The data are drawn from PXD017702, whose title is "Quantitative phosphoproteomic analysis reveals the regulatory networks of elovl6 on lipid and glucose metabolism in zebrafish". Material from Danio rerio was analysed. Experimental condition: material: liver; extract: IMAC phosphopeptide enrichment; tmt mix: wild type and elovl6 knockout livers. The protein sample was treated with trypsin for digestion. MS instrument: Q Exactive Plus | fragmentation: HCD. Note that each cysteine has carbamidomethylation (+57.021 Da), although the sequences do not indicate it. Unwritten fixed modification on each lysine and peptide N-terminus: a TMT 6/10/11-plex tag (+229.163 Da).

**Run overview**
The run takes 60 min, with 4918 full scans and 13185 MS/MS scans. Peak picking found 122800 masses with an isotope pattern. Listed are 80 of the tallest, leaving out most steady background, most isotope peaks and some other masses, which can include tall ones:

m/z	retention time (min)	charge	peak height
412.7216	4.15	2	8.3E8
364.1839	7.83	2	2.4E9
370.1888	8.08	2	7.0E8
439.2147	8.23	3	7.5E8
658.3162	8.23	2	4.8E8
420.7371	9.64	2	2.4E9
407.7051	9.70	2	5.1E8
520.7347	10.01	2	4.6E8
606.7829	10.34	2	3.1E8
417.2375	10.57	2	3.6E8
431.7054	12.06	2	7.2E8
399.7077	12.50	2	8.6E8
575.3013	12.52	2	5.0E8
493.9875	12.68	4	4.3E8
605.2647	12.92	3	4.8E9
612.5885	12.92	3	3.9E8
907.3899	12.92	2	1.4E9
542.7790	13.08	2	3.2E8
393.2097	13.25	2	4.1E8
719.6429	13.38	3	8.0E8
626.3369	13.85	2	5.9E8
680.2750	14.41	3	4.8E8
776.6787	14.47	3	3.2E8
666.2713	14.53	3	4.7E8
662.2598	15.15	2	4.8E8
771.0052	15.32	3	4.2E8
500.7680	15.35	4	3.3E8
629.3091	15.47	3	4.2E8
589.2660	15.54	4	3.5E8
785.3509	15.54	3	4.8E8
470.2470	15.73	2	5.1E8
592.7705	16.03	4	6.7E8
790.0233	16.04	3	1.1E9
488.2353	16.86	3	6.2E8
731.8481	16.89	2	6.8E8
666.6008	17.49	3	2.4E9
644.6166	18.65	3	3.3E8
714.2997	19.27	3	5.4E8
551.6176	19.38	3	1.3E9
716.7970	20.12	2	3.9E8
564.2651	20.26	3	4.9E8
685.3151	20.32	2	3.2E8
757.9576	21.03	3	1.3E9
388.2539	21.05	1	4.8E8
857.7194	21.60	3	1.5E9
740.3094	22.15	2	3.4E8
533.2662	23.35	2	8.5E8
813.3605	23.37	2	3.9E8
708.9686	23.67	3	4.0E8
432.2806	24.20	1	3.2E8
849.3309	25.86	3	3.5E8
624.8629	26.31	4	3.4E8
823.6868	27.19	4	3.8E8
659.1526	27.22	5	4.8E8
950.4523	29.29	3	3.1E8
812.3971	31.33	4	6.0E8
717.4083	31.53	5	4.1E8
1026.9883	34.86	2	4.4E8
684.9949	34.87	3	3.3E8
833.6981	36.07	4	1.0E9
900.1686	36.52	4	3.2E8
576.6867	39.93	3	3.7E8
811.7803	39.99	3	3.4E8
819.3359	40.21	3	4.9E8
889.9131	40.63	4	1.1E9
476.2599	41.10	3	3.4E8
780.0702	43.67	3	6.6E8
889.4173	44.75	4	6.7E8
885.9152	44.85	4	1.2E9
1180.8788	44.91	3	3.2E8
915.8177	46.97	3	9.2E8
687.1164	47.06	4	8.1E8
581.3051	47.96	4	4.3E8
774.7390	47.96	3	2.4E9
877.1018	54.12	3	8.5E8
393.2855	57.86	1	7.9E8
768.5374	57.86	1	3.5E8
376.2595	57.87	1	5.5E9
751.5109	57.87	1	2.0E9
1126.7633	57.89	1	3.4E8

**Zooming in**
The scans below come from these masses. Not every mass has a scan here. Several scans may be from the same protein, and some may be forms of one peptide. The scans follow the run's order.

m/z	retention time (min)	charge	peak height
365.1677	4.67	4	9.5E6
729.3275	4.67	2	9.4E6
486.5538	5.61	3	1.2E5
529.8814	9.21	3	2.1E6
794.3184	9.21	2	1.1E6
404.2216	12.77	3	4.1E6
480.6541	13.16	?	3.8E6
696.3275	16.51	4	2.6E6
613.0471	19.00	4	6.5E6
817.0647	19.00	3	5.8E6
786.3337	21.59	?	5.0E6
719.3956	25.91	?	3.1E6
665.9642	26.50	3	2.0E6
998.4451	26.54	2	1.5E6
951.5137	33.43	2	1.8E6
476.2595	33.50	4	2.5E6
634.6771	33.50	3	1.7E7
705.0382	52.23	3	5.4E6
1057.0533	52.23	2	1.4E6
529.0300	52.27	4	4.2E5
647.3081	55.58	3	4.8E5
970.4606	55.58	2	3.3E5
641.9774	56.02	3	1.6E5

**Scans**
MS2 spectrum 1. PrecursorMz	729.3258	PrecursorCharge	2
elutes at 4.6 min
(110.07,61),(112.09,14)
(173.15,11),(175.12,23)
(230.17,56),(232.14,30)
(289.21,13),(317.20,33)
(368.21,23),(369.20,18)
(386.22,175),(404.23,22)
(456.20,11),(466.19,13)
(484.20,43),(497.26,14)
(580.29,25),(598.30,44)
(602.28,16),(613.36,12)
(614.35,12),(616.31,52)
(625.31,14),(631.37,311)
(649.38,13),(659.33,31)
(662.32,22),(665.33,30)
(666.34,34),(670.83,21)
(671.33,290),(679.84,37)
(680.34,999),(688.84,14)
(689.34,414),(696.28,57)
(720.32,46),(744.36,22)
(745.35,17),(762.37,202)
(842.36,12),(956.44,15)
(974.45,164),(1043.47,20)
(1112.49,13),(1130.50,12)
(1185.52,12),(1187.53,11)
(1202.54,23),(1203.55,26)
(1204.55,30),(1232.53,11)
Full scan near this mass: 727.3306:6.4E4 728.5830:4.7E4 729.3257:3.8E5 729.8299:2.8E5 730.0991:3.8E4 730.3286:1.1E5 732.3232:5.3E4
Sequences that fit:
1. SS(+79.97)PDHQQHGR 99%
Source protein: Specifically androgen-regulated gene protein (LOC101883471, A0A8M2B998)
Peak identities: 110.07 (imm H), 112.09 (imm R-NH3), 175.12 (y1), 230.17 (tag ion), 232.14 (y2), 289.21 (a1), 317.20 (b1), 369.20 (y3), 386.22 (b2-H3PO4), 456.20 (a2), 466.19 (b2-H2O), 484.20 (b2), 497.26 (y4), 598.30 (b4-H3PO4), 625.31 (y5), 680.34 (precursor-H3PO4(2+)), 696.28 (b4), 720.32 (precursor-H2O(2+)), 745.35 (y6-NH3), 762.37 (y6), 956.44 (y8-H2O), 974.45 (y8), 1043.47 (y9-H3PO4)

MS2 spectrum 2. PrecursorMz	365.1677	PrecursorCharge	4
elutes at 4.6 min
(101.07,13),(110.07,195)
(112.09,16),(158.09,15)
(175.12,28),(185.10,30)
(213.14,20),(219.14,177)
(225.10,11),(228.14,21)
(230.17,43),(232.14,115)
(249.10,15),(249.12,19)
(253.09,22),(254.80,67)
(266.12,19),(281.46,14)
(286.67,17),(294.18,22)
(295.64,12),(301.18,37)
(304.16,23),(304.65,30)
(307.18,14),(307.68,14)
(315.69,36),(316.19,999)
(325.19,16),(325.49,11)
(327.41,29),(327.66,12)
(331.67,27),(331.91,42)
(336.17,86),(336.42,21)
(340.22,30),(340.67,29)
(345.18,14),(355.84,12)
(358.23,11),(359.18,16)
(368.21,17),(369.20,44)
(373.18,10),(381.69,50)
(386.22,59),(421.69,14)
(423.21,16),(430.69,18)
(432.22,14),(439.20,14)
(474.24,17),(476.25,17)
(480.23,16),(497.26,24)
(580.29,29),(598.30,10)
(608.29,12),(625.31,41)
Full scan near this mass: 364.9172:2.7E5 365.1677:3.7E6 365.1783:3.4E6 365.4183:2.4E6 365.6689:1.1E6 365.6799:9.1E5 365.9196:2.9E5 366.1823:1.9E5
Same neutral mass as scan 1, in a different charge state and at about the same time. The peaks in common include that scan's y1, y2, y3, y4 and y5.
Sequences that fit:
1. SS(+79.97)PDHQQHGR 70%
2. S(+79.97)SPDHQQHGR 25%
Source protein: Specifically androgen-regulated gene protein (LOC101883471, A0A8M2B998)
Peak identities (best match): 101.07 (imm Q), 110.07 (imm H), 112.09 (imm R-NH3), 158.09 (y1-NH3), 175.12 (y1), 185.10 (y3(2+)), 230.17 (tag ion), 232.14 (y2), 254.80 (y6(3+)), 304.65 (y5-NH3(2+)), 325.49 (y8(3+)), 340.67 (precursor-H3PO4(4+)), 369.20 (y3), 373.18 (y6-NH3(2+)), 381.69 (y6(2+)), 386.22 (b2-H3PO4), 430.69 (y7-NH3(2+)), 432.22 (b6-H3PO4(2+)), 439.20 (y7(2+)), 480.23 (y4-NH3), 497.26 (y4), 598.30 (b4-H3PO4), 608.29 (y5-NH3), 625.31 (y5)

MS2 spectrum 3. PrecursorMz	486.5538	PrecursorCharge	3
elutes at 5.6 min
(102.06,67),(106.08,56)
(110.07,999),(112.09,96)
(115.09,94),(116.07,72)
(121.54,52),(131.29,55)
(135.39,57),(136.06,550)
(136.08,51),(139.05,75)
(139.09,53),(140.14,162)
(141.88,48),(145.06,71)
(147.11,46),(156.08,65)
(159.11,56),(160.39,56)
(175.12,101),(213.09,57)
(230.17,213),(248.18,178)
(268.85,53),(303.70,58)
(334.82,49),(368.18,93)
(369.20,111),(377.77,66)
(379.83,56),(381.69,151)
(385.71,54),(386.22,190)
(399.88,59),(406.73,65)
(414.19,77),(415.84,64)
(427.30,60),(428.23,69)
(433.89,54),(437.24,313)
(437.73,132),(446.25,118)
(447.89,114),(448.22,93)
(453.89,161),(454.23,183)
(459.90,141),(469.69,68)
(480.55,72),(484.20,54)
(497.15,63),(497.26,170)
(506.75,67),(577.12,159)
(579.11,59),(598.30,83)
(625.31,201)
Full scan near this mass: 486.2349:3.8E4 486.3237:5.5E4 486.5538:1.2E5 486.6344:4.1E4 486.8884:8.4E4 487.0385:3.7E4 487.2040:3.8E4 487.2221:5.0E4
Same neutral mass as scan 1, at another charge. Shared peaks include scan 1's b2, y1, y3, y4 and y5.
Sequences that fit:
1. SS(+79.97)PDHQQHGR 60%
2. S(+79.97)SPDHQQHGR 35%
Source protein: Specifically androgen-regulated gene protein (LOC101883471, A0A8M2B998)
Peak identities (best match): 110.07 (imm H), 112.09 (imm R-NH3), 175.12 (y1), 230.17 (tag ion), 368.18 (b5-H3PO4(2+)), 369.20 (y3), 381.69 (y6(2+)), 386.22 (b2-H3PO4), 453.89 (precursor-H3PO4(3+)), 454.23 (precursor-H3PO4(3+) isotope), 480.55 (precursor-H2O(3+)), 484.20 (b2), 497.26 (y4), 598.30 (b4-H3PO4), 625.31 (y5)

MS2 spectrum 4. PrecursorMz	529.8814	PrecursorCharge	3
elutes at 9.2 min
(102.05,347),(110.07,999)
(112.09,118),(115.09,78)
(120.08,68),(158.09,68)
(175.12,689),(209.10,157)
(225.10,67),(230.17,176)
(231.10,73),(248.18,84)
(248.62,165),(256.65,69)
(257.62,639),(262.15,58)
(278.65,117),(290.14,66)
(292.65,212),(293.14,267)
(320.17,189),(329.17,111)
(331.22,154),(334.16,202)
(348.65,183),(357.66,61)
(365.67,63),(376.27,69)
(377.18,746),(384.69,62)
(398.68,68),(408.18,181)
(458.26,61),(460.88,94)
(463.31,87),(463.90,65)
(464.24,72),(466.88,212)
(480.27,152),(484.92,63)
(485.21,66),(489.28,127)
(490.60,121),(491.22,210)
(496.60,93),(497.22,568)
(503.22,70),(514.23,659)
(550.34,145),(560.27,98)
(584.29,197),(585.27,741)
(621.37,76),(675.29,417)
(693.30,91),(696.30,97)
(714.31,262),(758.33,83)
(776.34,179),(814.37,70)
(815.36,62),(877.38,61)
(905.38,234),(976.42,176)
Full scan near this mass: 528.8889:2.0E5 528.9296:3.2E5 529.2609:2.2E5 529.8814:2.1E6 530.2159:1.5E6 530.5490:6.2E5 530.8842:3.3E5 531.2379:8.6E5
Sequences that fit:
1. TCS(+79.97)DTEAHSDR 95%
Source protein: Pleckstrin homology domain-containing family A member 3 (plekha3, Q7SXV5)
Peak identities: 102.05 (imm E), 110.07 (imm H), 112.09 (imm R-NH3), 158.09 (y1-NH3), 175.12 (y1), 209.10 (internal AH), 225.10 (internal HS), 230.17 (tag ion), 231.10 (internal TE), 248.62 (y4-H2O(2+)), 257.62 (y4(2+)), 290.14 (y2), 293.14 (y5(2+)), 331.22 (b1), 348.65 (y6-H2O(2+)), 357.66 (y6(2+)), 377.18 (y3), 408.18 (y7(2+)), 497.22 (precursor-H3PO4(3+)), 514.23 (y4), 560.27 (b3-H3PO4), 585.27 (y5), 675.29 (b4-H3PO4), 696.30 (y6-H2O), 714.31 (y6), 776.34 (b5-H3PO4), 815.36 (y7), 905.38 (b6-H3PO4), 976.42 (b7-H3PO4)

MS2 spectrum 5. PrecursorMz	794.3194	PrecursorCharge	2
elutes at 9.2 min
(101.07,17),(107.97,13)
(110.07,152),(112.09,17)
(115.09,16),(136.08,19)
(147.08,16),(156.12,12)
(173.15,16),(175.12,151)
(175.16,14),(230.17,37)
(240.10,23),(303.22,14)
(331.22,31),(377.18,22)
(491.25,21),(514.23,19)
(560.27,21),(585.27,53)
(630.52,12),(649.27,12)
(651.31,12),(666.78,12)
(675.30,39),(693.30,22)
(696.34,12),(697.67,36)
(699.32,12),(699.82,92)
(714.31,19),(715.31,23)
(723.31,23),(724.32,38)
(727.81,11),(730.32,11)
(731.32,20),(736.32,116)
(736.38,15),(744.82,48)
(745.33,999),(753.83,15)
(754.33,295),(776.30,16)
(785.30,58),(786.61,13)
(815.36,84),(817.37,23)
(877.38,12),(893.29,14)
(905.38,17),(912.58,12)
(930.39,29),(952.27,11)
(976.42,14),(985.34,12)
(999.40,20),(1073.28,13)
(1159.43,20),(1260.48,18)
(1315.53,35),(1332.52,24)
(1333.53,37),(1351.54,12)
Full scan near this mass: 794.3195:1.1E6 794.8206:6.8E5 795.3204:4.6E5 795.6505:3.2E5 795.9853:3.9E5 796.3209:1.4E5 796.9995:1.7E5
The same neutral mass as scan 4, at another charge and at about the same time. The peaks in common include that scan's b1, y1, y3, y4, y5, y6 and y7.
Sequences that fit:
1. TCS(+79.97)DTEAHSDR 99%
Source protein: Pleckstrin homology domain-containing family A member 3 (plekha3, Q7SXV5)
Peak identities: 110.07 (imm H), 112.09 (imm R-NH3), 175.12 (y1), 230.17 (tag ion), 303.22 (a1), 331.22 (b1), 377.18 (y3), 491.25 (b2), 514.23 (y4), 560.27 (b3-H3PO4), 585.27 (y5), 675.30 (b4-H3PO4), 714.31 (y6), 745.33 (precursor-H3PO4(2+)), 785.30 (precursor-H2O(2+)), 815.36 (y7), 905.38 (b6-H3PO4), 930.39 (y8), 976.42 (b7-H3PO4), 985.34 (b6-H2O), 999.40 (y9-H3PO4), 1159.43 (y10-H3PO4), 1315.53 (b10-H3PO4)

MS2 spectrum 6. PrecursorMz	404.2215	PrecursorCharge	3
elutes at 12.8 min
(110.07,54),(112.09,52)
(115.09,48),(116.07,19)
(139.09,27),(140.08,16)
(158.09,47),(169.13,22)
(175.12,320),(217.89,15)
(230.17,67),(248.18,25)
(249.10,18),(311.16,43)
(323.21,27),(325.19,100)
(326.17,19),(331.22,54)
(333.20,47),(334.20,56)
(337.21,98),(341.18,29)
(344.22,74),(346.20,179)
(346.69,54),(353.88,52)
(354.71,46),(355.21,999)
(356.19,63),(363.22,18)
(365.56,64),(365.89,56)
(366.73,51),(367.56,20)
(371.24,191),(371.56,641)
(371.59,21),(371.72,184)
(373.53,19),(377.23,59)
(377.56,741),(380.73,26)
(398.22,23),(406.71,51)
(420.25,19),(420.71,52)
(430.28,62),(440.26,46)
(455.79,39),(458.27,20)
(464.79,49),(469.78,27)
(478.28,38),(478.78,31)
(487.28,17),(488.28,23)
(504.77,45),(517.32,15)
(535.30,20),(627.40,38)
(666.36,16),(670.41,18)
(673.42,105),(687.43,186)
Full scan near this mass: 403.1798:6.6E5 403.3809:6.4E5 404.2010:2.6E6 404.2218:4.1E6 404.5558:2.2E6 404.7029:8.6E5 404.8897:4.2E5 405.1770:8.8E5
Sequences that fit:
1. TVSRS(+79.97)PVR 99%
Source protein: Protein FAM83G (fam83gb, A0A8M2BI56)
Peak identities: 112.09 (imm R-NH3), 158.09 (y1-NH3), 175.12 (y1), 230.17 (tag ion), 331.22 (b1), 337.21 (b4(2+)), 371.24 (y3), 371.56 (precursor-H3PO4(3+)), 371.72 (b5-H3PO4(2+)), 398.22 (precursor-H2O(3+)), 420.25 (b6-H3PO4(2+)), 420.71 (b5(2+)), 430.28 (b2), 440.26 (y4-H3PO4), 469.78 (b7-H3PO4(2+)), 517.32 (b3), 673.42 (b4)

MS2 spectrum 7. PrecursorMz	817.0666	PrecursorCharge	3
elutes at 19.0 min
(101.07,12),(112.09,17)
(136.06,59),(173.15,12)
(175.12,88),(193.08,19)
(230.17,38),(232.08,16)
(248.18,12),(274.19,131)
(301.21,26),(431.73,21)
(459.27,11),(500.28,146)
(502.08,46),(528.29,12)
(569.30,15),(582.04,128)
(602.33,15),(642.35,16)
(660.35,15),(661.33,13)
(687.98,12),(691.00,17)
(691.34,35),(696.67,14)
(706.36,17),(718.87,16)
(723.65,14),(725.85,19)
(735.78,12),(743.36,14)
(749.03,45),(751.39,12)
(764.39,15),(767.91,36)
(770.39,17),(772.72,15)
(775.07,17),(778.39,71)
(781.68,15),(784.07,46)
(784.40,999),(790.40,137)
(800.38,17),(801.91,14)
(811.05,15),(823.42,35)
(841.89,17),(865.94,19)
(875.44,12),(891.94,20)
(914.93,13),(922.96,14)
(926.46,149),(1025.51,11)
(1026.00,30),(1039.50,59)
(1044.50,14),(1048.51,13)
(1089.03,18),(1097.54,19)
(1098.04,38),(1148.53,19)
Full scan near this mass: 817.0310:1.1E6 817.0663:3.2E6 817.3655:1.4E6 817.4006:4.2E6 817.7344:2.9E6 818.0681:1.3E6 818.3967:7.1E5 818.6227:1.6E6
Sequences that fit:
1. ASASNSQGSELVERHS(+79.97)PEVR 90%
Source protein: Mitoguardin 2 (miga2, Q5BLE2)
Peak identities: 101.07 (imm Q), 112.09 (imm R-NH3), 175.12 (y1), 230.17 (tag ion), 274.19 (y2), 301.21 (b1), 431.73 (y7-H3PO4(2+)), 459.27 (b3), 500.28 (y4), 569.30 (y5-H3PO4), 602.33 (y10-H3PO4(2+)), 660.35 (b5), 687.98 (y18(3+)), 706.36 (y6-H3PO4), 784.40 (precursor-H3PO4(3+)), 811.05 (precursor-H2O(3+)), 823.42 (b14(2+)), 875.44 (b7), 891.94 (b15(2+)), 926.46 (b16-H3PO4(2+)), 1026.00 (y19-H3PO4(2+)), 1039.50 (b18-H3PO4(2+)), 1089.03 (b19-H3PO4(2+)), 1148.53 (b10)

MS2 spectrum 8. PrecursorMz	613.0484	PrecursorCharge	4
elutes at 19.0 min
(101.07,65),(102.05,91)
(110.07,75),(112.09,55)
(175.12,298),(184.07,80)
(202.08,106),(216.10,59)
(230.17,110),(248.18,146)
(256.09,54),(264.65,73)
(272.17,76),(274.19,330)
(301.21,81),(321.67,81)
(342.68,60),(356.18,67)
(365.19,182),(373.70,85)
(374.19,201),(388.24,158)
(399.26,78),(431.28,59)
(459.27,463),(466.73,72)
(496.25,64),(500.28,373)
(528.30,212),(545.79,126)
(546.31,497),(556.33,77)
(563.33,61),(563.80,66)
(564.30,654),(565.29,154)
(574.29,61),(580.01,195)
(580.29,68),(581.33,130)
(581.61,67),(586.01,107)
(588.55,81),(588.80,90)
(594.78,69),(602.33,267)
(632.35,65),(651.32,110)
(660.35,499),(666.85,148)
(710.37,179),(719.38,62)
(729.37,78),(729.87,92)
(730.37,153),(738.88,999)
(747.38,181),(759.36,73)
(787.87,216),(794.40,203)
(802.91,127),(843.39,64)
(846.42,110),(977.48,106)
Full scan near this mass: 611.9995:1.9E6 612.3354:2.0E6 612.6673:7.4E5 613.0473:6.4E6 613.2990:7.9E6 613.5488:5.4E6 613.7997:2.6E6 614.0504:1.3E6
Same neutral mass as scan 7, in a different charge state and at about the same time. The peaks in common include that scan's b1, b3, b5, y1, y2 and y4.
Sequences that fit:
1. ASASNSQGSELVERHS(+79.97)PEVR 99%
Source protein: Mitoguardin 2 (miga2, Q5BLE2)
Peak identities: 101.07 (imm Q), 102.05 (imm E), 110.07 (imm H), 112.09 (imm R-NH3), 175.12 (y1), 184.07 (internal SN-H2O), 202.08 (internal SN), 216.10 (internal SQ), 230.17 (tag ion), 274.19 (y2), 301.21 (b1), 388.24 (b2), 431.28 (a3), 459.27 (b3), 496.25 (y8-H3PO4(2+)), 500.28 (y4), 528.30 (b4-H2O), 545.79 (y9-H3PO4(2+)), 546.31 (b4), 588.55 (precursor-H3PO4(4+)), 588.80 (precursor-H3PO4(4+) isotope), 594.78 (y9(2+)), 602.33 (y10-H3PO4(2+)), 632.35 (a5), 651.32 (y10(2+)), 660.35 (b5), 666.85 (y11-H3PO4(2+)), 710.37 (y12-H3PO4(2+)), 719.38 (a6), 729.37 (b6-H2O), 738.88 (y13-H3PO4(2+)), 747.38 (b6), 759.36 (y12(2+)), 787.87 (y13(2+)), 802.91 (y14-H3PO4(2+)), 843.39 (y14-NH3(2+)), 846.42 (y15-H3PO4(2+))

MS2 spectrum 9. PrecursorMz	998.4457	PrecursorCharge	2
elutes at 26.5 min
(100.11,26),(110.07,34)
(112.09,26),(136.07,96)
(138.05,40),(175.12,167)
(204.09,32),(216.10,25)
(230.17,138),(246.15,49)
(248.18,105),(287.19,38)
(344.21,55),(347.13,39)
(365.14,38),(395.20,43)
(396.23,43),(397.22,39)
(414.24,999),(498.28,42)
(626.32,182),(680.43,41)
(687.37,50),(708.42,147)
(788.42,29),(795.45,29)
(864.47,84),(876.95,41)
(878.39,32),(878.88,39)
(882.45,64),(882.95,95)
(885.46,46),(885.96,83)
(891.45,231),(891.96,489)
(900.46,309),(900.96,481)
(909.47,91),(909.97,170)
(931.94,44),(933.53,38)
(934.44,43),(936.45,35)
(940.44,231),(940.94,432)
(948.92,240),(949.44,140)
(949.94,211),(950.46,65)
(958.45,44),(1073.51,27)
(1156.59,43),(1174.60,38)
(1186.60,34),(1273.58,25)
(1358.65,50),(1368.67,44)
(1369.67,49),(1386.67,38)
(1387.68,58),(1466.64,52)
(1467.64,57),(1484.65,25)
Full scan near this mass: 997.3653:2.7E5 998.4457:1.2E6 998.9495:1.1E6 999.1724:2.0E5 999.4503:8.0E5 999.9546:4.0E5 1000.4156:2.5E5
Sequences that fit:
1. GGPGPISS(+79.97)GPSS(+79.97)PDPAAR 85%
2. GGPGPISS(+79.97)GPS(+79.97)SPDPAAR 10%
Source protein: Uncharacterized protein sorbs2a isoform X1 (sorbs2a, A0AC58JH84)
Peak identities (best match): 112.09 (imm R-NH3), 175.12 (y1), 230.17 (tag ion), 246.15 (y2), 287.19 (b1), 344.21 (b2), 396.23 (y4-H2O), 397.22 (y4-NH3), 414.24 (y4), 498.28 (b4), 626.32 (y6), 680.43 (a6), 708.42 (b6), 795.45 (b7), 864.47 (b8-H3PO4), 936.45 (y10-H3PO4), 949.44 (precursor-H3PO4(2+)), 949.94 (precursor-H3PO4(2+) isotope), 1484.65 (b14-H3PO4)

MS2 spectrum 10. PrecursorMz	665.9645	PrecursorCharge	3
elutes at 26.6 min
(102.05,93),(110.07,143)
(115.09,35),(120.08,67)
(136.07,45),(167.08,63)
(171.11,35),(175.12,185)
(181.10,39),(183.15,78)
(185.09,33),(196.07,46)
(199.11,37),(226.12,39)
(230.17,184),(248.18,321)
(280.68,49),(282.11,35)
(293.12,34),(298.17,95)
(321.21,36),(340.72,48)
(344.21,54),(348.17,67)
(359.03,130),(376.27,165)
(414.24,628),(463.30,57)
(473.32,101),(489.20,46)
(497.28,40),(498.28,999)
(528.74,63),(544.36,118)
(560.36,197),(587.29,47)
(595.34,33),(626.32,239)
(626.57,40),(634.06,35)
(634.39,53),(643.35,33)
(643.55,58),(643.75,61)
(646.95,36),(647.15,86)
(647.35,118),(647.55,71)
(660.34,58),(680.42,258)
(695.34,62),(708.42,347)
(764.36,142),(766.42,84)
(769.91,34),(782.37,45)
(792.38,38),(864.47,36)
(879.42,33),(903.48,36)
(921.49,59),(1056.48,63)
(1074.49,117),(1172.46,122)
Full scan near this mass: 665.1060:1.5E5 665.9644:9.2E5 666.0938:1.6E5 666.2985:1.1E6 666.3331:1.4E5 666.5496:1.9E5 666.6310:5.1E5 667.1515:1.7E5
The same neutral mass as scan 9, at another charge and at about the same time. Recurring here: scan 9's b2, b4, b6, y1, y4 and y6.
Sequences that fit:
1. GGPGPISS(+79.97)GPSS(+79.97)PDPAAR 55%
2. GGPGPIS(+79.97)SGPSS(+79.97)PDPAAR 45%
Source protein: Uncharacterized protein sorbs2a isoform X1 (sorbs2a, A0AC58JH84)
Peak identities (best match): 167.08 (internal PS-H2O), 175.12 (y1), 185.09 (internal PS), 230.17 (tag ion), 298.17 (internal PIS), 344.21 (b2), 348.17 (y7-H3PO4(2+)), 414.24 (y4), 489.20 (y9(2+)), 498.28 (b4), 626.32 (y6), 680.42 (a6), 695.34 (y7-H3PO4), 708.42 (b6), 782.37 (y8-H3PO4), 864.47 (b8-H3PO4), 879.42 (y9-H3PO4), 921.49 (b9-H3PO4)

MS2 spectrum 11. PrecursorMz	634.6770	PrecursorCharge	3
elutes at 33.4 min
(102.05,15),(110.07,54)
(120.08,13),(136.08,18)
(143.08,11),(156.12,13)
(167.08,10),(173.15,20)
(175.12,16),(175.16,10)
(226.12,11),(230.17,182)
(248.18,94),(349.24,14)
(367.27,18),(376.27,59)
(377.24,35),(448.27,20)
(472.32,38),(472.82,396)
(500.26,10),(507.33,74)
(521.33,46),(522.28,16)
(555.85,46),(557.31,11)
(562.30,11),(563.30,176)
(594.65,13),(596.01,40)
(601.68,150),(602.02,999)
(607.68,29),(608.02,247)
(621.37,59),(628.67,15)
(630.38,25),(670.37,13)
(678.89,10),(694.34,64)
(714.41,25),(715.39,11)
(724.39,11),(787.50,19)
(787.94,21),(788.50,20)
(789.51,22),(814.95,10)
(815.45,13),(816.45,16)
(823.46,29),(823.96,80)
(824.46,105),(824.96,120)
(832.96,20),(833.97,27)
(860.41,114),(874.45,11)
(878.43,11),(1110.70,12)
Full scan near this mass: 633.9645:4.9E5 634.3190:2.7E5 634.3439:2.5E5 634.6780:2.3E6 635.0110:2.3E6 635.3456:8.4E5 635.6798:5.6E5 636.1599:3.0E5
Sequences that fit:
1. FADMPS(+79.97)PNKK 99%
Source protein: WW domain-binding protein 11 (wbp11, Q6P0D5)
Peak identities: 120.08 (imm F), 230.17 (tag ion), 349.24 (a1), 367.27 (y2(2+)), 376.27 (y1), 377.24 (b1), 448.27 (b2), 472.82 (y4(2+)), 507.33 (y5-H3PO4(2+)), 555.85 (y6-H3PO4(2+)), 563.30 (b3), 602.02 (precursor-H3PO4(3+)), 621.37 (y7-H3PO4(2+)), 628.67 (precursor-H2O(3+)), 670.37 (y7(2+)), 678.89 (y8-H3PO4(2+)), 694.34 (b4), 714.41 (y9-H3PO4(2+)), 860.41 (b6-H3PO4), 1110.70 (y6-H3PO4)

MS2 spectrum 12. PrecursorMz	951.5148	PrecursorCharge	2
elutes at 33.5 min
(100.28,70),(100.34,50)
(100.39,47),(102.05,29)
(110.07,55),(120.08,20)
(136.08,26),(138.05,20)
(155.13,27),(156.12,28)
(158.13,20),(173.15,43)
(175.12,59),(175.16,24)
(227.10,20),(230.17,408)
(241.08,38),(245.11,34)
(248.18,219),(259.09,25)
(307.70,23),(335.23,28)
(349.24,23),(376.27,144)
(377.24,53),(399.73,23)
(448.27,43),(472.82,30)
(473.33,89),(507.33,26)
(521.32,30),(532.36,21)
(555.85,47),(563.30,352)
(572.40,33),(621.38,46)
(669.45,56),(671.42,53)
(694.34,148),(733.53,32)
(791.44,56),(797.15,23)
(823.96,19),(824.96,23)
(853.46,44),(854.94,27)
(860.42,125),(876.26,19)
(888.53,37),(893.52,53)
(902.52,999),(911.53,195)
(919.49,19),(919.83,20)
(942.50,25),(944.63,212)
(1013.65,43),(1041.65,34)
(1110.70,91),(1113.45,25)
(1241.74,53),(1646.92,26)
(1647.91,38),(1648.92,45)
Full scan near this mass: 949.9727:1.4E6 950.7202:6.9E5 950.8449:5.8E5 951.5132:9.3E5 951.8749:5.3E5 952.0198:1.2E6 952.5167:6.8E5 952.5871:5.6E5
Same neutral mass as scan 11, in a different charge state and at about the same time. Shared peaks include scan 11's b1, b2, b3, b4 and y1.
Sequences that fit:
1. FADMPS(+79.97)PNKK 99%
Source protein: WW domain-binding protein 11 (wbp11, Q6P0D5)
Peak identities: 120.08 (imm F), 230.17 (tag ion), 349.24 (a1), 376.27 (y1), 377.24 (b1), 448.27 (b2), 507.33 (y5-H3PO4(2+)), 555.85 (y6-H3PO4(2+)), 563.30 (b3), 621.38 (y7-H3PO4(2+)), 694.34 (b4), 733.53 (y2), 860.42 (b6-H3PO4), 902.52 (precursor-H3PO4(2+)), 942.50 (precursor-H2O(2+)), 944.63 (y4), 1013.65 (y5-H3PO4), 1110.70 (y6-H3PO4), 1241.74 (y7-H3PO4)

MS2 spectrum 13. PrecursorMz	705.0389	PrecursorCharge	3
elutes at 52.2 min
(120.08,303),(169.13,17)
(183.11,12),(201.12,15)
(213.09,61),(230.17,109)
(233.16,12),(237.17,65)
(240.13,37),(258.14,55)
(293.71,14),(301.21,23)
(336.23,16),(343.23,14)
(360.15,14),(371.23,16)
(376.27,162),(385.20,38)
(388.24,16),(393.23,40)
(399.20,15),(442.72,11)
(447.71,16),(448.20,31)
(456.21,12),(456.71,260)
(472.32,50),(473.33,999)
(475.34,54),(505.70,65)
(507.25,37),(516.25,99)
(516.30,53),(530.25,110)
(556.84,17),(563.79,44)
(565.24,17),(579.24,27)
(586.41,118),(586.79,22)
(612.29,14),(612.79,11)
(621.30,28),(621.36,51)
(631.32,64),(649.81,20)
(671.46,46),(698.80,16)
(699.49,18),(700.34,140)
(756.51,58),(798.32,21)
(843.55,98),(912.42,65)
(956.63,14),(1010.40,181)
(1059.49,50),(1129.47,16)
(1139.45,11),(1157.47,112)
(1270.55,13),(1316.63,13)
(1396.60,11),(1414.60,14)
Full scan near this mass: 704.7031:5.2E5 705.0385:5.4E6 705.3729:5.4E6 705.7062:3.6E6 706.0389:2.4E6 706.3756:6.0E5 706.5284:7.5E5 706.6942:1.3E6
Sequences that fit:
1. ASQDS(+79.97)PDFLSGLLPK 99%
Source protein: Uncharacterized protein sorbs2a isoform X1 (sorbs2a, A0AC58JH84)
Peak identities: 120.08 (imm F), 183.11 (internal LS-H2O), 201.12 (internal LS), 213.09 (internal PD), 230.17 (tag ion), 237.17 (y2(2+)), 240.13 (internal LSG-H2O), 258.14 (internal LSG), 293.71 (y3(2+)), 301.21 (b1), 360.15 (internal PDF), 371.23 (internal LSGL), 376.27 (y1), 388.24 (b2), 473.33 (y2), 516.30 (b3), 586.41 (y3), 631.32 (b4), 699.49 (y4), 700.34 (b5-H3PO4), 756.51 (y5), 798.32 (b5), 843.55 (y6), 912.42 (b7-H3PO4), 956.63 (y7), 1010.40 (b7), 1059.49 (b8-H3PO4), 1129.47 (a8), 1139.45 (b8-H2O), 1157.47 (b8), 1270.55 (b9), 1316.63 (b11-H3PO4), 1396.60 (b11-H2O), 1414.60 (b11)

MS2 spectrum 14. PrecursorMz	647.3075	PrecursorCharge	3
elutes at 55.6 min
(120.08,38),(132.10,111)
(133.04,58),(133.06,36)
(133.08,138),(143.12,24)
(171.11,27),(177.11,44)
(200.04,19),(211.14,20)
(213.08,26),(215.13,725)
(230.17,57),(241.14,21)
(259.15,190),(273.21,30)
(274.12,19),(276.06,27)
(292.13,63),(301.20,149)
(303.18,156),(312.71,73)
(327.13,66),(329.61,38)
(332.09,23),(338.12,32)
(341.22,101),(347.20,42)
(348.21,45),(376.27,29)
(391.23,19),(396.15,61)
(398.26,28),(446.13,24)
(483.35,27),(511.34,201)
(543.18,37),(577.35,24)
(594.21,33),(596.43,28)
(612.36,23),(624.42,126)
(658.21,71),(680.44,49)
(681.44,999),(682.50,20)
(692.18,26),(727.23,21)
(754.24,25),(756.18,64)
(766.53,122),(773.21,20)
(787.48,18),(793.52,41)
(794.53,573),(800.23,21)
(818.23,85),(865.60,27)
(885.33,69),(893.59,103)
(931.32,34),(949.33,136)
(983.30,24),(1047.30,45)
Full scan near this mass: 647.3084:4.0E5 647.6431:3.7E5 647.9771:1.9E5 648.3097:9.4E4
Sequences that fit:
1. APLLGLVPDNS(+79.97)M(+15.99)DCL 99%
Source protein: Histone chaperone asf1b-A (asf1ba, Q6NYY4)
Peak identities: 132.10 (y1), 133.04 (imm C(cam)), 143.12 (internal LG-CO), 171.11 (internal LG), 211.14 (internal PL), 213.08 (internal PD), 230.17 (tag ion), 273.21 (a1), 274.12 (y2-H2O), 276.06 (internal DC), 292.13 (y2), 301.20 (b1), 327.13 (internal PDN), 398.26 (b2), 483.35 (a3), 511.34 (b3), 596.43 (a4), 624.42 (b4), 681.44 (b5), 756.18 (internal PDNS(+79.97)M(+15.99)D), 766.53 (a6), 794.53 (b6), 865.60 (a7), 893.59 (b7), 949.33 (y8-H3PO4), 983.30 (y8-CH4SO), 1047.30 (y8)

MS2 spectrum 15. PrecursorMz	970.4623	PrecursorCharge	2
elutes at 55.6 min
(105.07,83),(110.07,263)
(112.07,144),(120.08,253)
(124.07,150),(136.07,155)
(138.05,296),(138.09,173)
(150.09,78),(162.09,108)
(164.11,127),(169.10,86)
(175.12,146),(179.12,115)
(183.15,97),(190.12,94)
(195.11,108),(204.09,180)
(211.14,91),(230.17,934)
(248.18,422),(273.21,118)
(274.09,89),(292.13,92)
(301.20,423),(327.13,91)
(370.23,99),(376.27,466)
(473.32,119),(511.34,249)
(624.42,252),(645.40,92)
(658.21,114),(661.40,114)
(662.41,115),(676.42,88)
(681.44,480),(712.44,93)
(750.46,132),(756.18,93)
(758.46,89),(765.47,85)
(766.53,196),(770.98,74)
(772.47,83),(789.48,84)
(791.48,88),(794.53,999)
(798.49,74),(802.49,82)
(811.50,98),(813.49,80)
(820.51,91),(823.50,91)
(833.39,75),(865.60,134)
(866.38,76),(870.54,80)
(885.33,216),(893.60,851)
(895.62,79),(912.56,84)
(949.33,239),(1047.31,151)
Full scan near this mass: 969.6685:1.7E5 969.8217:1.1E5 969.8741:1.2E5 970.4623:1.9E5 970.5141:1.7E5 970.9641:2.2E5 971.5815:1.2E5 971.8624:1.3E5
The same neutral mass as scan 14, in a different charge state and at about the same time. The peaks in common include that scan's b1, b3, b4, b5, b6, b7, y2 and y8.
Sequences that fit:
1. APLLGLVPDNS(+79.97)M(+15.99)DCL 99%
Source protein: Histone chaperone asf1b-A (asf1ba, Q6NYY4)
Peak identities: 230.17 (tag ion), 273.21 (a1), 292.13 (y2), 301.20 (b1), 327.13 (internal PDN), 511.34 (b3), 624.42 (b4), 681.44 (b5), 766.53 (a6), 794.53 (b6), 865.60 (a7), 893.60 (b7), 949.33 (y8-H3PO4), 1047.31 (y8)

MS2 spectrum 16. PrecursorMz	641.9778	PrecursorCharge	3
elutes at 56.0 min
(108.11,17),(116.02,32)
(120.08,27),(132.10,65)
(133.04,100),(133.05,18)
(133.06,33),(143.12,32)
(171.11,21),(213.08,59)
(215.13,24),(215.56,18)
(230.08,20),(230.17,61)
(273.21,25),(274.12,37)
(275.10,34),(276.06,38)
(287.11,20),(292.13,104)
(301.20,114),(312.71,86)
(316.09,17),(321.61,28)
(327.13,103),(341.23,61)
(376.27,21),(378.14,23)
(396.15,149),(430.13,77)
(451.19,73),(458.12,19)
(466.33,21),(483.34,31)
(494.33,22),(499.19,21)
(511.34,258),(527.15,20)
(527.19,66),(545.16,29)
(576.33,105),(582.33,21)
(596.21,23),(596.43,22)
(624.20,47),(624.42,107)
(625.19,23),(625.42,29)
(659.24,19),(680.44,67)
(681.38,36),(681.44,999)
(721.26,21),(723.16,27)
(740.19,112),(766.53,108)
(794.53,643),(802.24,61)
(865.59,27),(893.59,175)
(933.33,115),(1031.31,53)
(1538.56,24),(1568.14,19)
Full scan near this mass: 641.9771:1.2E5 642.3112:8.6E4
Compared with scan 14, the neutral mass is about 15.99 Da lighter. Shared peaks include scan 14's b1, b3, b4, b5, b6, b7, y1 and y2. Shifted by that mass: scan 14's y8 to 1031.31.
Sequences that fit:
1. APLLGLVPDNS(+79.97)MDCL 99%
Source protein: Histone chaperone asf1b-A (asf1ba, Q6NYY4)
Peak identities: 132.10 (y1), 133.04 (imm C(cam)), 143.12 (internal LG-CO), 171.11 (internal LG), 213.08 (internal PD), 230.17 (tag ion), 273.21 (a1), 274.12 (y2-H2O), 276.06 (internal DC), 292.13 (y2), 301.20 (b1), 327.13 (internal PDN), 483.34 (a3), 494.33 (internal PLLGL), 511.34 (b3), 596.43 (a4), 624.42 (b4), 681.44 (b5), 721.26 (y6-H3PO4), 740.19 (internal PDNS(+79.97)MD), 766.53 (a6), 794.53 (b6), 865.59 (a7), 893.59 (b7), 933.33 (y8-H3PO4), 1031.31 (y8)

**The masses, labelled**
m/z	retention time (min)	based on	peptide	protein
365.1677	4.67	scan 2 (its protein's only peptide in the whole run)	SS(+79.97)PDHQQHGR (site uncertain)	Specifically androgen-regulated gene protein (A0A8M2B998) (rests on one peptide)
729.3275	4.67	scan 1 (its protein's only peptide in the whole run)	SS(+79.97)PDHQQHGR	Specifically androgen-regulated gene protein (A0A8M2B998) (rests on one peptide)
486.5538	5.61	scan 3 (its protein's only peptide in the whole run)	SS(+79.97)PDHQQHGR (site uncertain)	Specifically androgen-regulated gene protein (A0A8M2B998) (rests on one peptide)
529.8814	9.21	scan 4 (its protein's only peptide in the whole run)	TCS(+79.97)DTEAHSDR	plekha3 (rests on one peptide)
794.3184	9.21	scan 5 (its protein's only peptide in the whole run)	TCS(+79.97)DTEAHSDR	plekha3 (rests on one peptide)
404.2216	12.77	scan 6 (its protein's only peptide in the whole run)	TVSRS(+79.97)PVR	fam83gb (rests on one peptide)
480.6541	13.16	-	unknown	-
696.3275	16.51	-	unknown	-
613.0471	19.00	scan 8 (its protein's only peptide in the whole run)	ASASNSQGSELVERHS(+79.97)PEVR	miga2 (rests on one peptide)
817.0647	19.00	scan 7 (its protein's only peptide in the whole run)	ASASNSQGSELVERHS(+79.97)PEVR	miga2 (rests on one peptide)
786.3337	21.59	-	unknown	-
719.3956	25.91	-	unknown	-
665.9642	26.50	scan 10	GGPGPISS(+79.97)GPSS(+79.97)PDPAAR (site uncertain)	sorbs2a
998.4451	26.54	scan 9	GGPGPISS(+79.97)GPSS(+79.97)PDPAAR (site uncertain)	sorbs2a
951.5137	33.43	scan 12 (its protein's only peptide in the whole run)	FADMPS(+79.97)PNKK	wbp11 (rests on one peptide)
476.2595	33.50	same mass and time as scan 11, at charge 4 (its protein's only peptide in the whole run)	FADMPS(+79.97)PNKK	wbp11 (rests on one peptide)
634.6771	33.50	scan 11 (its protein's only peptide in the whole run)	FADMPS(+79.97)PNKK	wbp11 (rests on one peptide)
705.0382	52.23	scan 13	ASQDS(+79.97)PDFLSGLLPK	sorbs2a
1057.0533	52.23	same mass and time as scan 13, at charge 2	ASQDS(+79.97)PDFLSGLLPK	sorbs2a
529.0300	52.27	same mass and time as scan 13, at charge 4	ASQDS(+79.97)PDFLSGLLPK	sorbs2a
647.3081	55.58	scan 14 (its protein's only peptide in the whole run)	APLLGLVPDNS(+79.97)M(+15.99)DCL	asf1ba (rests on one peptide)
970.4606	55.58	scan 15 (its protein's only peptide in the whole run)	APLLGLVPDNS(+79.97)M(+15.99)DCL	asf1ba (rests on one peptide)
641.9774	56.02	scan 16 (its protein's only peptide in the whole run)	APLLGLVPDNS(+79.97)MDCL	asf1ba (rests on one peptide)

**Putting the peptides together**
- Scans 9, 10 and 13: 2 peptides of Uncharacterized protein sorbs2a isoform X1 (sorbs2a, A0AC58JH84). These scans cover residues 287-304 and 311-325 of its 2130 residues.